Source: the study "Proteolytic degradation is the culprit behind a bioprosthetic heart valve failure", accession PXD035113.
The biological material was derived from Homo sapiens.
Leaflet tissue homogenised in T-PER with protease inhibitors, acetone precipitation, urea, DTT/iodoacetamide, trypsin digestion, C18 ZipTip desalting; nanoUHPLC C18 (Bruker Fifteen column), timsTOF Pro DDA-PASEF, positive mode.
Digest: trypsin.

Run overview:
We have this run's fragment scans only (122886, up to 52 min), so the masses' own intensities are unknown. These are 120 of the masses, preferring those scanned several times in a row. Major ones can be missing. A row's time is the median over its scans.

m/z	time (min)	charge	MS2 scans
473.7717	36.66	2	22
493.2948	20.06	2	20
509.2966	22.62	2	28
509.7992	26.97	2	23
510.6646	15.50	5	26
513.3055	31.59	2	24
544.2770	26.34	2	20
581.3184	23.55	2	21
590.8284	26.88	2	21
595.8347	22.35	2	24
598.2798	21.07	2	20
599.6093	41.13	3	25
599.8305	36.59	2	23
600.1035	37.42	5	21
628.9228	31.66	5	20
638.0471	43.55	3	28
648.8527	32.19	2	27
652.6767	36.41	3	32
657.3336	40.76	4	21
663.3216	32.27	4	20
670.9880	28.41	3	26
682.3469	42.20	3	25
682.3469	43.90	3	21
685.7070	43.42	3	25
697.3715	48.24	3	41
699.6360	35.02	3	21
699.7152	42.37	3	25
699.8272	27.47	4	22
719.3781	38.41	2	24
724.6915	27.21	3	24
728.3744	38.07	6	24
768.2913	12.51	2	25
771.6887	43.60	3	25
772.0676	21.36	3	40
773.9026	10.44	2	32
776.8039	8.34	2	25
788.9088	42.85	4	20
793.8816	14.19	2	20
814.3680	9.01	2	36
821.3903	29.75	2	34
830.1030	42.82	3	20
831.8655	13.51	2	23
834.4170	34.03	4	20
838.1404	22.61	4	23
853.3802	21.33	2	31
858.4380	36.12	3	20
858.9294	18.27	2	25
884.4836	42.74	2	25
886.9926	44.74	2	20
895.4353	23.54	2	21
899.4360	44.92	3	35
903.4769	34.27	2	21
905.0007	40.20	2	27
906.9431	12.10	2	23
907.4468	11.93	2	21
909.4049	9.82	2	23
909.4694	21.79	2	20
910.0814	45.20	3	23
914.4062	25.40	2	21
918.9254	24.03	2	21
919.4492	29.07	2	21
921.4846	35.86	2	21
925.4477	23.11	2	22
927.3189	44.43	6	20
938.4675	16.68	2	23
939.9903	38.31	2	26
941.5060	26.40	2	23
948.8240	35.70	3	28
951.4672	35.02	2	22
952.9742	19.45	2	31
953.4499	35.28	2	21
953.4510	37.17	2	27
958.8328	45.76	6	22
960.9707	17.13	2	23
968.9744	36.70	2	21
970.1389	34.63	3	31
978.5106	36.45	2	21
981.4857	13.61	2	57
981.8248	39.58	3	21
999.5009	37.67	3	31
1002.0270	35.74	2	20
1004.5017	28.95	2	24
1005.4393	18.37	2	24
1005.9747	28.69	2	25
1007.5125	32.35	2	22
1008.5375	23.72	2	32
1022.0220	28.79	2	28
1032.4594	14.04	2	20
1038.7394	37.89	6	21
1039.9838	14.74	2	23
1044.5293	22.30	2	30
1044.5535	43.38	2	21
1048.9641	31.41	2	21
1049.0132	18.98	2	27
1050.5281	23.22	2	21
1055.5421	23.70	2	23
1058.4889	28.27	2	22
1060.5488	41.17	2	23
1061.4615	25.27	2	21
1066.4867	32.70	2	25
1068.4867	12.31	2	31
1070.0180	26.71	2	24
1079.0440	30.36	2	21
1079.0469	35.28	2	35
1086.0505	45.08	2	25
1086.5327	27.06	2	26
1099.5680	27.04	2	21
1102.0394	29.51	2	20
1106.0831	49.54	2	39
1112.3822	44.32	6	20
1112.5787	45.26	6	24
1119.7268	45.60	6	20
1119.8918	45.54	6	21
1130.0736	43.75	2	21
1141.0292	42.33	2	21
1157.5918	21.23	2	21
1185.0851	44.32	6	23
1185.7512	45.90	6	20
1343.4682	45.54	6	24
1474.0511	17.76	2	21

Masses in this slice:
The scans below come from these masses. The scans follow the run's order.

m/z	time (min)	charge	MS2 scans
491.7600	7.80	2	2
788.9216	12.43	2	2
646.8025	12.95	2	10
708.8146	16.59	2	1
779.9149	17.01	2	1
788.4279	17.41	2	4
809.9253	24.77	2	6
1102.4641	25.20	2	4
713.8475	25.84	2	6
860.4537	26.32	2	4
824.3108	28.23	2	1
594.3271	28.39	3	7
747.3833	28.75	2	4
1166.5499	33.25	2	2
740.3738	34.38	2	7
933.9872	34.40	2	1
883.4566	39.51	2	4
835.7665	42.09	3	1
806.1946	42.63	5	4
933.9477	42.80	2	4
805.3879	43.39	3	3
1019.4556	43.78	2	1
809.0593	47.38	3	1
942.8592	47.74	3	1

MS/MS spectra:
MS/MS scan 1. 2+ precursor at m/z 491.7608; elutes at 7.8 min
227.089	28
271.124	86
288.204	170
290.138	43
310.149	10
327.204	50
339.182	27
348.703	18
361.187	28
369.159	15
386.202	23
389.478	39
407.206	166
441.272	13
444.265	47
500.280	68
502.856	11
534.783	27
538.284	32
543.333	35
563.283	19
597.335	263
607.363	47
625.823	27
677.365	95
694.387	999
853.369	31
Peptide call: C(cam)KPPPDIR, probability 0.99
Peak identities:
288.204 y2
500.280 y4
597.335 y5
694.387 y6
386.202 y3-NH3
677.365 y6-NH3
339.182 y6-NH3 2+
271.124 b2-H2O
369.159 b3-NH3

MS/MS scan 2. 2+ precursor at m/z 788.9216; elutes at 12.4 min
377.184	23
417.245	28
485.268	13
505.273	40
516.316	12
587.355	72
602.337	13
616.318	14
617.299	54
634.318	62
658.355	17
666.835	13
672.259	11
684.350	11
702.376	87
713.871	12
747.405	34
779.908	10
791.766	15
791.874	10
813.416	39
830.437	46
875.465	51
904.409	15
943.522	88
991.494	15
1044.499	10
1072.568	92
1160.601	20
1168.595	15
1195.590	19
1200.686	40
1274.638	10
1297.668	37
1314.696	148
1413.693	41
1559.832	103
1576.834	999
Peptide call: YVNKEIQN(deam)AVNGVK, probability 0.99
Peak identities:
417.245 y4
516.316 y5
587.355 y6
702.376 y7
830.437 y8
943.522 y9
1072.568 y10
1314.696 y12
377.184 b3
505.273 b4
634.318 b5
747.405 b6
875.465 b7
1160.601 b10
1274.638 b11
813.416 y8-NH3
1297.668 y12-NH3
616.318 b5-H2O
617.299 b5-NH3
1044.499 b9-NH3
1413.693 b13-NH3
779.908 parent-H2O 2+
1576.834 parent

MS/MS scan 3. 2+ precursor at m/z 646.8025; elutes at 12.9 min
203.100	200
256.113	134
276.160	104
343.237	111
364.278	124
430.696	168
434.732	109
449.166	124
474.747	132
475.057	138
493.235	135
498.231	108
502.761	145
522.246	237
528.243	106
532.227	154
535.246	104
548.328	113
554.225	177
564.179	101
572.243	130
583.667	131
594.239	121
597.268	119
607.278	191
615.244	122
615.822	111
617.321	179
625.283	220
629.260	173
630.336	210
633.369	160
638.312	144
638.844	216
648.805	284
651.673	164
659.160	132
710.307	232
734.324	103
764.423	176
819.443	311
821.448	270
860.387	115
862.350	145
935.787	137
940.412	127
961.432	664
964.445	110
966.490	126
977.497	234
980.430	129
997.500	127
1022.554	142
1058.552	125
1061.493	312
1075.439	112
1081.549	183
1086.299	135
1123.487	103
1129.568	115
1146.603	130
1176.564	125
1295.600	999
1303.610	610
Peptide call: MTVTDQVNC(cam)PK, probability 0.60
Peak identities:
860.387 y7
430.696 y7 2+
961.432 y8
522.246 y9-NH3 2+

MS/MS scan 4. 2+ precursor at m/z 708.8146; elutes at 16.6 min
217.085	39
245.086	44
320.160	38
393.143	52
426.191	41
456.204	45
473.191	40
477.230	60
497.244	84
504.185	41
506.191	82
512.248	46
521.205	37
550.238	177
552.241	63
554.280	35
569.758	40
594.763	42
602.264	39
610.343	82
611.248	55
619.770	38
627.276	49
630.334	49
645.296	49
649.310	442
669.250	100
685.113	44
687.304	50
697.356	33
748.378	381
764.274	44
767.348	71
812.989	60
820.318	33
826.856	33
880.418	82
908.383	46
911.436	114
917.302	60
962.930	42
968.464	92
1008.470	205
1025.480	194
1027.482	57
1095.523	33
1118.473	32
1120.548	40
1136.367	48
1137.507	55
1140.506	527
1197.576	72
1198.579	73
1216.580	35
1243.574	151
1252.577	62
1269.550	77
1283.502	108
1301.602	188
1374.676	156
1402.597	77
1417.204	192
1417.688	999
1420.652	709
Peptide call: FEDGGYVVC(cam)NTR, probability 0.99
Peak identities:
550.238 y4
649.310 y5
748.378 y6
911.436 y7
968.464 y8
1025.480 y9
1140.506 y10
1269.550 y11
506.191 b5
669.250 b6
320.160 int. GYV

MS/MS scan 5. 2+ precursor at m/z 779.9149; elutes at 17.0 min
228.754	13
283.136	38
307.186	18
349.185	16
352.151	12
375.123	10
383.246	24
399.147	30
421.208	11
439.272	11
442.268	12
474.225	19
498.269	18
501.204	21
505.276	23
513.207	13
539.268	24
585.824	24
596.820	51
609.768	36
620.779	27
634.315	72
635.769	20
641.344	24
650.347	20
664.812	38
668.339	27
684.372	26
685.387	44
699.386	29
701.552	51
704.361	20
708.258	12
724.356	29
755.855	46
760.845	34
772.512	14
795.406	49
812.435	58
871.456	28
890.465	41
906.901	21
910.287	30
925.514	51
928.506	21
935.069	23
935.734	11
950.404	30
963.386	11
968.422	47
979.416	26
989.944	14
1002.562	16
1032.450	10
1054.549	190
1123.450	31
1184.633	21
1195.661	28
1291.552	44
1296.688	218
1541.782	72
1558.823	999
Peptide call: YVNKEIQNAVN(-nh3)GVK, probability 0.15; else YVNKEIQN(-nh3)AVNGVK, probability 0.15
The site of the modification is ambiguous.
Peak identities, taking the likeliest candidate:
684.372 y7
812.435 y8
925.514 y9
1054.549 y10
1296.688 y12
505.276 b4
634.315 b5
795.406 y8-NH3
349.185 a3
1558.823 parent

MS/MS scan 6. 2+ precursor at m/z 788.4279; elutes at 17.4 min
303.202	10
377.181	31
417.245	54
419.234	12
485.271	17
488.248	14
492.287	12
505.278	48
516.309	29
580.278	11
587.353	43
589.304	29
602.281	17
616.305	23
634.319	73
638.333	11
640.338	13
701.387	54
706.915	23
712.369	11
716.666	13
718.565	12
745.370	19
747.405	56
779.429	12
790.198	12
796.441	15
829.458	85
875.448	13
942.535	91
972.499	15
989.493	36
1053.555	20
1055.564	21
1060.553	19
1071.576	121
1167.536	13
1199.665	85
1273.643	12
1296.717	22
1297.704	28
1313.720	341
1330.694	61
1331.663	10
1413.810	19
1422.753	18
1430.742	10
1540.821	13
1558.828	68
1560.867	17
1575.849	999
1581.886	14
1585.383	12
Compared with scan 2, this peptide measures about 0.99 Da lighter. The peaks in common include that scan's b3, b4, b5, b6, b7, y4, y5 and y6. Shifted by that mass: scan 2's b11 to 1273.643, y7 to 701.387, y8 to 829.458, y9 to 942.535, y10 to 1071.576.
Peptide call: YVNKEIQNAVNGVK, probability 0.99
Peak identities:
303.202 y3
417.245 y4
516.309 y5
587.353 y6
701.387 y7
829.458 y8
942.535 y9
1071.576 y10
1199.665 y11
1313.720 y12
377.181 b3
505.278 b4
634.319 b5
747.405 b6
875.448 b7
989.493 b8
1060.553 b9
1273.643 b11
1330.694 b12
1053.555 y10-H2O
488.248 b4-NH3
616.305 b5-H2O
779.429 parent-H2O 2+
1575.849 parent
485.271 int. NKEI

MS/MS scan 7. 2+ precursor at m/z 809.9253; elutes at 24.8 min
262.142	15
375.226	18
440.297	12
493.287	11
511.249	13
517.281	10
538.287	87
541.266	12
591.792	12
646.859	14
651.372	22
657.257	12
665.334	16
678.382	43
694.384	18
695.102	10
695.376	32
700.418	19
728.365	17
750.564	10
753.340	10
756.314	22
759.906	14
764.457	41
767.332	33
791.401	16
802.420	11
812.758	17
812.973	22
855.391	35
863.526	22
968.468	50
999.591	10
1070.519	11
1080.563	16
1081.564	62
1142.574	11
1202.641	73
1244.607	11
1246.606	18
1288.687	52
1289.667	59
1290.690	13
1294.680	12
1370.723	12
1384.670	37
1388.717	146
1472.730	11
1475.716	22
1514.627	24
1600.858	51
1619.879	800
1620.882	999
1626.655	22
Peptide call: TEVSSN(deam)HVLIYLDK, probability 0.85
Peak identities:
262.142 y2
375.226 y3
538.287 y4
651.372 y5
764.457 y6
863.526 y7
1202.641 y10
1289.667 y11
1388.717 y12
756.314 b7
855.391 b8
968.468 b9
1081.564 b10
1244.607 b11
1472.730 b13
1370.723 y12-H2O
728.365 b13-NH3 2+

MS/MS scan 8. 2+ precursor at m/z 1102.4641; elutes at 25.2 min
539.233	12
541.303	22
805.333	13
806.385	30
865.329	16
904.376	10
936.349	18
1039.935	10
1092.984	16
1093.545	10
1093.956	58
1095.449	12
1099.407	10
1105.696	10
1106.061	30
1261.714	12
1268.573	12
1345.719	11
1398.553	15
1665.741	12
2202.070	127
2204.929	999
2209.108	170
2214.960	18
Peptide call: MHSMNGFMYGNQPGLTMC(cam)K, probability 0.60
Peak identities:
539.233 y4
806.385 y7
1268.573 y11
936.349 b8
1099.407 b9
1398.553 b12
1093.956 parent-NH3 2+

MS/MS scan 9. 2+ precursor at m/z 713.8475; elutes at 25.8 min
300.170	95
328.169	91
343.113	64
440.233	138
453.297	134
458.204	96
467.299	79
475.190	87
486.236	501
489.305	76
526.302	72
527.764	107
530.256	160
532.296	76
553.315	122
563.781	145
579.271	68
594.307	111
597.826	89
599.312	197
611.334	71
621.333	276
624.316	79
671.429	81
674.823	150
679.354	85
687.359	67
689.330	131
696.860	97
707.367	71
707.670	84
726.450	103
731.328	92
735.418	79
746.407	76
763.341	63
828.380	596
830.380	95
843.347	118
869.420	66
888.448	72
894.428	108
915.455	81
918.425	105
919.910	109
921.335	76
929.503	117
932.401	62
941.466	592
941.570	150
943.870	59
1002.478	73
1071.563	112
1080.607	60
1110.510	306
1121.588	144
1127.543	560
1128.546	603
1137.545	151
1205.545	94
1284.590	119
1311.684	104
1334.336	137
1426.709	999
Peptide call: N(deam)AIWIDC(cam)GIHAR, probability 0.80
Peak identities:
553.315 y5
828.380 y7
941.466 y8
1127.543 y9
486.236 b4
1110.510 y9-NH3
1128.546 y9 13C

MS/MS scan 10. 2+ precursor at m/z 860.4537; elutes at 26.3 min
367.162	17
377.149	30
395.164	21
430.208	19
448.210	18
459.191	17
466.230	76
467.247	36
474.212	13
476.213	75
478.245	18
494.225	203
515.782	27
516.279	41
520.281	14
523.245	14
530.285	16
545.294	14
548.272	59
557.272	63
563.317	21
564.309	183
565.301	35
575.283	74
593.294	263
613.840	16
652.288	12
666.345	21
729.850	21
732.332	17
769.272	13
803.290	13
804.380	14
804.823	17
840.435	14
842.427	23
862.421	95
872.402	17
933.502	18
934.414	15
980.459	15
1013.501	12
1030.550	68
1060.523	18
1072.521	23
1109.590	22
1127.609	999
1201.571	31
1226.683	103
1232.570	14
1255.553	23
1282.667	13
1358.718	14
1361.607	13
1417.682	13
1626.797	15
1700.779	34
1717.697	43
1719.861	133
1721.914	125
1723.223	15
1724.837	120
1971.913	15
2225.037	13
Peptide call: VSSGYVPPPVATPFSSK, probability 0.90
Peak identities:
565.301 y5
666.345 y6
933.502 y9
1030.550 y10
515.782 y10 2+
1127.609 y11
564.309 y11 2+
1226.683 y12
613.840 y12 2+
494.225 b5
593.294 b6
548.272 y5-NH3
1109.590 y11-H2O
476.213 b5-H2O
575.283 b6-H2O
466.230 a5
563.317 int. PPPVAT

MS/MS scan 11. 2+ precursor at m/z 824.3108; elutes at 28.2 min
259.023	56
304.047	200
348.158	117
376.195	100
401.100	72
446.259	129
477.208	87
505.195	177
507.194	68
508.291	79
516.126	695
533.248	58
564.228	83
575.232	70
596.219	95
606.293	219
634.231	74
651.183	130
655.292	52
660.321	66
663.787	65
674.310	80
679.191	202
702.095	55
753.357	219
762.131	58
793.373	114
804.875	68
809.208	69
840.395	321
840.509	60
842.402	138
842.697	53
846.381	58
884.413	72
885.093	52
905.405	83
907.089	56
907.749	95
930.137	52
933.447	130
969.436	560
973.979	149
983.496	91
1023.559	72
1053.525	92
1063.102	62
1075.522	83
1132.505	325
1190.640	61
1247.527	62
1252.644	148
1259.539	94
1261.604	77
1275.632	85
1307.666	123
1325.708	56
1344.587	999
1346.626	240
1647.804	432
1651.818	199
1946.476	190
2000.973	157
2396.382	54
Peptide call: C(pyrocam)C(cam)PDYESFC(cam)AEVK, probability 0.90
Peak identities:
446.259 y4
606.293 y5
753.357 y6
840.395 y7
969.436 y8
1132.505 y9
1247.527 y10
1344.587 y11
304.047 b2
401.100 b3
516.126 b4
679.191 b5
663.787 y11-H2O 2+
505.195 int. PDYE

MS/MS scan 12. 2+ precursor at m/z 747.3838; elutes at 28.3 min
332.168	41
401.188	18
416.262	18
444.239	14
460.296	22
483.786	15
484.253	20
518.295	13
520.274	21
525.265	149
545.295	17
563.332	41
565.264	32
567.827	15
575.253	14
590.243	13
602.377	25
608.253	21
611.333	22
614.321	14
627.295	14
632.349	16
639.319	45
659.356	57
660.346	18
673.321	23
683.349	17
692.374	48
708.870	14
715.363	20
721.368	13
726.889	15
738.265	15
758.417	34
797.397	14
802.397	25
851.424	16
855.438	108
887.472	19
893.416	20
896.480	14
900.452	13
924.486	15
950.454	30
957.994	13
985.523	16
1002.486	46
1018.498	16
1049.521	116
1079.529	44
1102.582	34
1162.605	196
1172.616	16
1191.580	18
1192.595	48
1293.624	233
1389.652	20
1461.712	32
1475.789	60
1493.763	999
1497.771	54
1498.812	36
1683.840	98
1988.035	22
Peptide call: SLMLH(cam)YEFLQR, probability 0.75
Peak identities:
416.262 y3
563.332 y4
692.374 y5
855.438 y6
1049.521 y7
525.265 y7 2+
1162.605 y8
1293.624 y9
332.168 b3
639.319 b5
802.397 b6
1191.580 b9
611.333 a5
1493.763 parent

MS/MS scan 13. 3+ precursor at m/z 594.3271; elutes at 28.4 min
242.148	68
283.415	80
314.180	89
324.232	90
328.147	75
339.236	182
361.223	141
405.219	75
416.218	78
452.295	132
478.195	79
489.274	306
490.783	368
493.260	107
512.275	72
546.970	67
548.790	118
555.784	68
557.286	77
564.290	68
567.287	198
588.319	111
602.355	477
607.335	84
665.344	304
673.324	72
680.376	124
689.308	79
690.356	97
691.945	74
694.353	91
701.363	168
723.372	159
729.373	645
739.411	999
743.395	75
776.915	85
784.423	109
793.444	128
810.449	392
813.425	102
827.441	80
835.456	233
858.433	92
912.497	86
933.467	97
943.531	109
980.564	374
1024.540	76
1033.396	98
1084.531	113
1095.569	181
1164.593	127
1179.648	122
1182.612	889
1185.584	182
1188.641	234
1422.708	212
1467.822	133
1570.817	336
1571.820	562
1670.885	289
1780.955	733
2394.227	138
Peptide call: none found

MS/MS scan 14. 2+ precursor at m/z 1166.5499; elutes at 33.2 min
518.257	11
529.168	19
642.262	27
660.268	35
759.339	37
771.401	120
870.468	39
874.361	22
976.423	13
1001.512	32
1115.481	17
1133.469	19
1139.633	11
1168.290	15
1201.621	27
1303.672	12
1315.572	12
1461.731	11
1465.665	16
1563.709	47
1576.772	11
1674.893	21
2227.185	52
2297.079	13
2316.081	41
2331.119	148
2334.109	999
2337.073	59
Peptide call: EGC(cam)EAIVDTGTS(-h2o)LM(ox)VGPVDEVR, probability 0.25; else EGC(cam)EAIVDT(-h2o)GTSLM(ox)VGPVDEVR, probability 0.10; else EGC(cam)EAIVDTGT(-h2o)SLM(ox)VGPVDEVR, probability 0.05
The site of the modification is ambiguous.
Peak identities, taking the likeliest candidate:
518.257 y4
771.401 y7
870.468 y8
660.268 b6
759.339 b7
874.361 b8
1133.469 b11
1315.572 b13
529.168 b5-H2O
642.262 b6-H2O
1115.481 b11-H2O

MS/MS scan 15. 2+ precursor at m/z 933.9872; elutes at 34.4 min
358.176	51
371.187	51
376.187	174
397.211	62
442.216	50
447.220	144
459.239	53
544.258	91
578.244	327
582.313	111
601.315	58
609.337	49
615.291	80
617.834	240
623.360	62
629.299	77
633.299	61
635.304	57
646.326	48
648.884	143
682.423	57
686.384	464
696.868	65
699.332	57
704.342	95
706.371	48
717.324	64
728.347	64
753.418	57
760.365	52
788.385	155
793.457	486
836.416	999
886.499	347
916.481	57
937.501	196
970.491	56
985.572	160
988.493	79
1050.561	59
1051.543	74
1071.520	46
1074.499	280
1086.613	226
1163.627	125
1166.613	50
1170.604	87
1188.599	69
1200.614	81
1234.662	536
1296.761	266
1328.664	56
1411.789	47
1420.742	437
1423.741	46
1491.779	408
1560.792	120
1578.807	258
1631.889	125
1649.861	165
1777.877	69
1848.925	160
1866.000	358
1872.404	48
Peptide call: LAVTTHGLPC(cam)LAWASAQA, probability 0.90
Peak identities:
376.187 y4
447.220 y5
633.299 y6
704.342 y7
1074.499 y10
623.360 b6
793.457 b8
1163.627 b11
582.313 b11 2+
1234.662 b12
617.834 b12 2+
1420.742 b13
1491.779 b14
1578.807 b15
1649.861 b16
358.176 y4-H2O
615.291 y6-H2O
1560.792 b15-H2O
699.332 int. PC(cam)LAWA

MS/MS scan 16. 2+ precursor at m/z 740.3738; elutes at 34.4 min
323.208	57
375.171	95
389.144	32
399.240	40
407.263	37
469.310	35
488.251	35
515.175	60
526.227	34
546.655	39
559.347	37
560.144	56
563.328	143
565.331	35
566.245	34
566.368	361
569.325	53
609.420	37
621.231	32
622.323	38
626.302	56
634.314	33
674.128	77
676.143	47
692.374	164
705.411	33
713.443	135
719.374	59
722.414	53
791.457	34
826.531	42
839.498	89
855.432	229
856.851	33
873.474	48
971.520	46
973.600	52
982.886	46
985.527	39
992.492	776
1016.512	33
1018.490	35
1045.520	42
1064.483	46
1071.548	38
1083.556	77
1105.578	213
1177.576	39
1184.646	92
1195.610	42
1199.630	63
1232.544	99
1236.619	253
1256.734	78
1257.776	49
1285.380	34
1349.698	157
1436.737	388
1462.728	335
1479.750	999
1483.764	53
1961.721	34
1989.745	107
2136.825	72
Peptide call: (carb)-SLMLHYEFLQR, probability 0.65
Peak identities:
563.328 y4
692.374 y5
855.432 y6
992.492 y7
1105.578 y8
1236.619 y9
1349.698 y10
375.171 b3
488.251 b4
1064.483 b8
1177.576 b9
399.240 y3-NH3

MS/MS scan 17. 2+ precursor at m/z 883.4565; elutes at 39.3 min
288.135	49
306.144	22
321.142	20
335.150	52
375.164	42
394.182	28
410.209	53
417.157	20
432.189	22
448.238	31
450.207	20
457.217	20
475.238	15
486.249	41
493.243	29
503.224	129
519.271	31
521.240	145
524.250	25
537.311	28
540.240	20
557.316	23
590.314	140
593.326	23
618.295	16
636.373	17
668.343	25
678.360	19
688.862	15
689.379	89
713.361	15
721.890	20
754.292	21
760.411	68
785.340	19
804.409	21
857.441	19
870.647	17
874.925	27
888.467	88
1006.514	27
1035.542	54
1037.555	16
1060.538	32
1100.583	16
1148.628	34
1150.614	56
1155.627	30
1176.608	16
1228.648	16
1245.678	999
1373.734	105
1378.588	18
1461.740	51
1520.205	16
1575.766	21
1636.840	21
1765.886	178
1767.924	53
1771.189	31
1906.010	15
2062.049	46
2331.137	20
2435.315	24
Peptide call: ASFSQPLFQAVAAIC(cam)R, probability 0.99
Peak identities:
335.150 y2
448.238 y3
519.271 y4
590.314 y5
689.379 y6
760.411 y7
888.467 y8
1035.542 y9
1148.628 y10
1245.678 y11
1373.734 y12
804.409 y14 2+
306.144 b3
521.240 b5
618.295 b6
1006.514 b9
1176.608 b11
1228.648 y11-NH3
721.890 y13-H2O 2+
288.135 b3-H2O
375.164 b4-H2O
503.224 b5-H2O
713.361 b7-H2O
493.243 a5

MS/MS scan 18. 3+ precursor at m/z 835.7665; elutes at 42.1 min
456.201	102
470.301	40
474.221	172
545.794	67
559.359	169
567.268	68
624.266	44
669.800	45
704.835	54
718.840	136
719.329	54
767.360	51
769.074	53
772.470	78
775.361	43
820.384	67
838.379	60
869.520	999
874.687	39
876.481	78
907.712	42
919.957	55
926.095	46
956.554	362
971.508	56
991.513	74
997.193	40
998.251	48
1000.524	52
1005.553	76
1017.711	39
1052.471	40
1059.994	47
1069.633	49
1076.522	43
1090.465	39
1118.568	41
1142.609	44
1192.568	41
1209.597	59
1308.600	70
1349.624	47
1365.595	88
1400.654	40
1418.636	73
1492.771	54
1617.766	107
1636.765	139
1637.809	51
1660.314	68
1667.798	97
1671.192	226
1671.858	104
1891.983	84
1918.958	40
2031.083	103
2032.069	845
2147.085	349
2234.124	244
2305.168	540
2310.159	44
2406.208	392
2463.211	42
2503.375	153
Peptide call: unknown

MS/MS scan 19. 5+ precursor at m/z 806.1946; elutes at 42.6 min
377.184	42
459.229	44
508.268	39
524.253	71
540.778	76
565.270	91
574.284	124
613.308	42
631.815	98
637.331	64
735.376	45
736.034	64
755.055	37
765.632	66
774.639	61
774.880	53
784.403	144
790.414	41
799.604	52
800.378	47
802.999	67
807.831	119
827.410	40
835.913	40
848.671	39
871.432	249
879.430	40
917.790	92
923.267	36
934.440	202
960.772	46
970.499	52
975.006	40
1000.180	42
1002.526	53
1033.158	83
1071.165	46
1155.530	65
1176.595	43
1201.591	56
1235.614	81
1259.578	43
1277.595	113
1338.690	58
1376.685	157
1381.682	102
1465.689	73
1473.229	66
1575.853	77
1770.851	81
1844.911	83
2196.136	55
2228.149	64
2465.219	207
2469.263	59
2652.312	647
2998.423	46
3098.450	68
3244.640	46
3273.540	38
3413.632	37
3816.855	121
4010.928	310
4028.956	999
Peptide call: N(-nh3)PQTHLKDPDM(ox)VWDFWSLRPESLHQVSFLFSDR, probability 0.15; else NPQ(-nh3)THLKDPDM(ox)VWDFWSLRPESLHQVSFLFSDR, probability 0.10
The site of the modification is ambiguous.
Peak identities, taking the likeliest candidate:
377.184 y3
524.253 y4
637.331 y5
784.403 y6
871.432 y7
970.499 y8
1235.614 y10
735.376 y18 3+
2652.312 y21
917.790 y22 3+
459.229 b8 2+
565.270 b10 2+
540.778 y9-H2O 2+

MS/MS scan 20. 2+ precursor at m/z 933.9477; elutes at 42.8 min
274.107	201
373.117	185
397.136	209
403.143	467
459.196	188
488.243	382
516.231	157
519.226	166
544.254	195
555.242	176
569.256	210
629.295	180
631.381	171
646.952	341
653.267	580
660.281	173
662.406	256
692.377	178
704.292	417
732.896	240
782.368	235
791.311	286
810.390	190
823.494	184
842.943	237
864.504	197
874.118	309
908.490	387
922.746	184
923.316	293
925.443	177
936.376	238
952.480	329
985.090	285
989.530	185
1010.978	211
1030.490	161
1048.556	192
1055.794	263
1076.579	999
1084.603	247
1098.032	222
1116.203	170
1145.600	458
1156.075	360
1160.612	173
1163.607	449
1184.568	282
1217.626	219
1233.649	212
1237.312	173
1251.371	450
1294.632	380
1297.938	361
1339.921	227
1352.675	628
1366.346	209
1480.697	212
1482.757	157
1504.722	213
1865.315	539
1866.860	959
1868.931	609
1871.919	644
Peptide call: SDAEIGMSPWQVMLFR, probability 0.90
Peak identities:
1076.579 y8
1163.607 y9
1294.632 y10
274.107 b3
403.143 b4
516.231 b5
704.292 b7
791.311 b8
1145.600 y9-H2O
555.242 b6-H2O
925.443 parent-NH3 2+

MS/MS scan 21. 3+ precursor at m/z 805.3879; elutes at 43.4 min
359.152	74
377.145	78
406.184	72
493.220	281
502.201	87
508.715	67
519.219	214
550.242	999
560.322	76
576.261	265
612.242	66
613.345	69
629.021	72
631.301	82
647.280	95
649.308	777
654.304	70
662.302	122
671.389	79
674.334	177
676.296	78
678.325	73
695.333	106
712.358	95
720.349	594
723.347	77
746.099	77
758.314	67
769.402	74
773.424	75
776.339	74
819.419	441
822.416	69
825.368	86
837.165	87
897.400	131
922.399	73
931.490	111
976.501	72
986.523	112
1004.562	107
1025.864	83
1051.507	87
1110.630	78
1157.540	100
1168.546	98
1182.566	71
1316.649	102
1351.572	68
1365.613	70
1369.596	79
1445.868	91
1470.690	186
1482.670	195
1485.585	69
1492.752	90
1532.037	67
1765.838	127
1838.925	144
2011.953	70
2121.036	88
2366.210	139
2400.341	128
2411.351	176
Peptide call: ANFDAQQFAGTW(diox)LLVAVGSAC(cam)R, probability 0.90
Peak identities:
406.184 y3
493.220 y4
550.242 y5
649.308 y6
720.349 y7
819.419 y8
1492.752 y14
519.219 b5
647.280 b6
922.399 b8
1369.596 b12
1482.670 b13
1765.838 b16
631.301 y6-H2O
674.334 y12-NH3 2+
502.201 b5-NH3
758.314 b7-NH3
1351.572 b12-H2O
377.145 int. NFD

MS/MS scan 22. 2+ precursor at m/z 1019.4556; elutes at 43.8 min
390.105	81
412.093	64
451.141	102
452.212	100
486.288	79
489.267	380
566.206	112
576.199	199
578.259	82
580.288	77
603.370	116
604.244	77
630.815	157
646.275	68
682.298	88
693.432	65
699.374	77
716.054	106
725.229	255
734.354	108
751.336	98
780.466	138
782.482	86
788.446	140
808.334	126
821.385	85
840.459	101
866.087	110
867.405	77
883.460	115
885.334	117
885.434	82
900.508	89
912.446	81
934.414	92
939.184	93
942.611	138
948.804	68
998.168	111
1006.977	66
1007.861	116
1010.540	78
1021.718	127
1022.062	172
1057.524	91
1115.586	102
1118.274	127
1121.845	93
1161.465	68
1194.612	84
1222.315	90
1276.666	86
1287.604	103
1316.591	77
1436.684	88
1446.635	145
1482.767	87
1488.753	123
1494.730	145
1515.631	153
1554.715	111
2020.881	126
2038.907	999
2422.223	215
Peptide call: GC(cam)N(deam)GGFMTTAFQYIIDNK, probability 0.60
Peak identities:
489.267 y4
390.105 b4
725.229 b7
1194.612 y10-H2O

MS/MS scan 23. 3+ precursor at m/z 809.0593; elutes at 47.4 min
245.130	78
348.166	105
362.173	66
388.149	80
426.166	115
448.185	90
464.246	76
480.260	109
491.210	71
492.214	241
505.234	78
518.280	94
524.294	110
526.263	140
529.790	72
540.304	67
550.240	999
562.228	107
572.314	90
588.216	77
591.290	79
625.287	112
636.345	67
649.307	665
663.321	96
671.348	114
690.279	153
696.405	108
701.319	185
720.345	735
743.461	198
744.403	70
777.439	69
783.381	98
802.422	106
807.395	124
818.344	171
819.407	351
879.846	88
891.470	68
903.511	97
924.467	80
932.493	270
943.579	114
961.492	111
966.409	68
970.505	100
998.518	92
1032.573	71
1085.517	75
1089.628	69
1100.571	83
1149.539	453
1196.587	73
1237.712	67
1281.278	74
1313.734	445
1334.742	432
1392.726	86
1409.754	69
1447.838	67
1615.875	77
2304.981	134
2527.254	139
Peptide call: (carb)-ANFDAQQFAGTWLLVAVGSAC(cam)R, probability 0.35
Peak identities:
550.240 y5
649.307 y6
720.345 y7
819.407 y8
932.493 y9
562.228 b5
690.279 b6
818.344 b7
348.166 a3
448.185 int. NFDA

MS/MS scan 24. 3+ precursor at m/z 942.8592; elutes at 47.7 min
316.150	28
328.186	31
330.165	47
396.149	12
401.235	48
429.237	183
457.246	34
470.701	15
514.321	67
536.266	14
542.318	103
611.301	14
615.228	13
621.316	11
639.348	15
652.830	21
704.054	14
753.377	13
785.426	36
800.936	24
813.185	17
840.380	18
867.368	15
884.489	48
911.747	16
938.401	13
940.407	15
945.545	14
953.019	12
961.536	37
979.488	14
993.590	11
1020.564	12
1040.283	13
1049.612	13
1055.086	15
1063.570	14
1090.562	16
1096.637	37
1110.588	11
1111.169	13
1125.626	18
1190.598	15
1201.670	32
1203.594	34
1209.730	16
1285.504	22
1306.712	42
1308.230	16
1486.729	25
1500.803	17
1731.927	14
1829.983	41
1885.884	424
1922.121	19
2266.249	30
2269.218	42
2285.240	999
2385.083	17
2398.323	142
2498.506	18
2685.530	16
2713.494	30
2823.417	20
Peptide call: ITDVIPSEAINELTVLVLVNTIYFK with a sodium ion in place of a proton (+21.982 Da); the site is not settled, probability 0.40
Peak identities:
457.246 y3
785.426 y6
884.489 y7
1096.637 y9
1209.730 y10
2285.240 y20
2398.323 y21
1306.712 y23 2+
2713.494 y24
330.165 b3
429.237 b4
542.318 b5
1829.983 b17
514.321 a5
316.150 int. TDV
328.186 int. DVI

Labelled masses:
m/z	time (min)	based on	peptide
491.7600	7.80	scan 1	C(cam)KPPPDIR
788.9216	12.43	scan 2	YVNKEIQN(deam)AVNGVK
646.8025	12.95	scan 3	MTVTDQVNC(cam)PK (uncertain)
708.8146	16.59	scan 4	FEDGGYVVC(cam)NTR
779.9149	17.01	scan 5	YVNKEIQNAVN(-nh3)GVK (only a guess)
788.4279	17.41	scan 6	YVNKEIQNAVNGVK
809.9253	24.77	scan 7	TEVSSN(deam)HVLIYLDK
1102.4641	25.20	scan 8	MHSMNGFMYGNQPGLTMC(cam)K (uncertain)
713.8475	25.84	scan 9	N(deam)AIWIDC(cam)GIHAR (uncertain)
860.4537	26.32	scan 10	VSSGYVPPPVATPFSSK
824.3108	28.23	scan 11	C(pyrocam)C(cam)PDYESFC(cam)AEVK
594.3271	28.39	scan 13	unknown
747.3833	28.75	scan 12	SLMLH(cam)YEFLQR (uncertain)
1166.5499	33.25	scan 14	EGC(cam)EAIVDTGTS(-h2o)LM(ox)VGPVDEVR (only a guess)
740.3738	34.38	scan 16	(carb)-SLMLHYEFLQR (uncertain)
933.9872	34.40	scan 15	LAVTTHGLPC(cam)LAWASAQA
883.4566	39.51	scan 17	ASFSQPLFQAVAAIC(cam)R
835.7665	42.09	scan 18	unknown
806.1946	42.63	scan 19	N(-nh3)PQTHLKDPDM(ox)VWDFWSLRPESLHQVSFLFSDR (only a guess)
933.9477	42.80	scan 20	SDAEIGMSPWQVMLFR
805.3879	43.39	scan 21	ANFDAQQFAGTW(diox)LLVAVGSAC(cam)R
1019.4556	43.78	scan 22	GC(cam)N(deam)GGFMTTAFQYIIDNK (uncertain)
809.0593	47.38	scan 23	(carb)-ANFDAQQFAGTWLLVAVGSAC(cam)R (only a guess)
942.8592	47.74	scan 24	ITDVIPSEAINELTVLVLVNTIYFK and a sodium ion in place of a proton (+21.982 Da), position not fixed by the fragments (only a guess)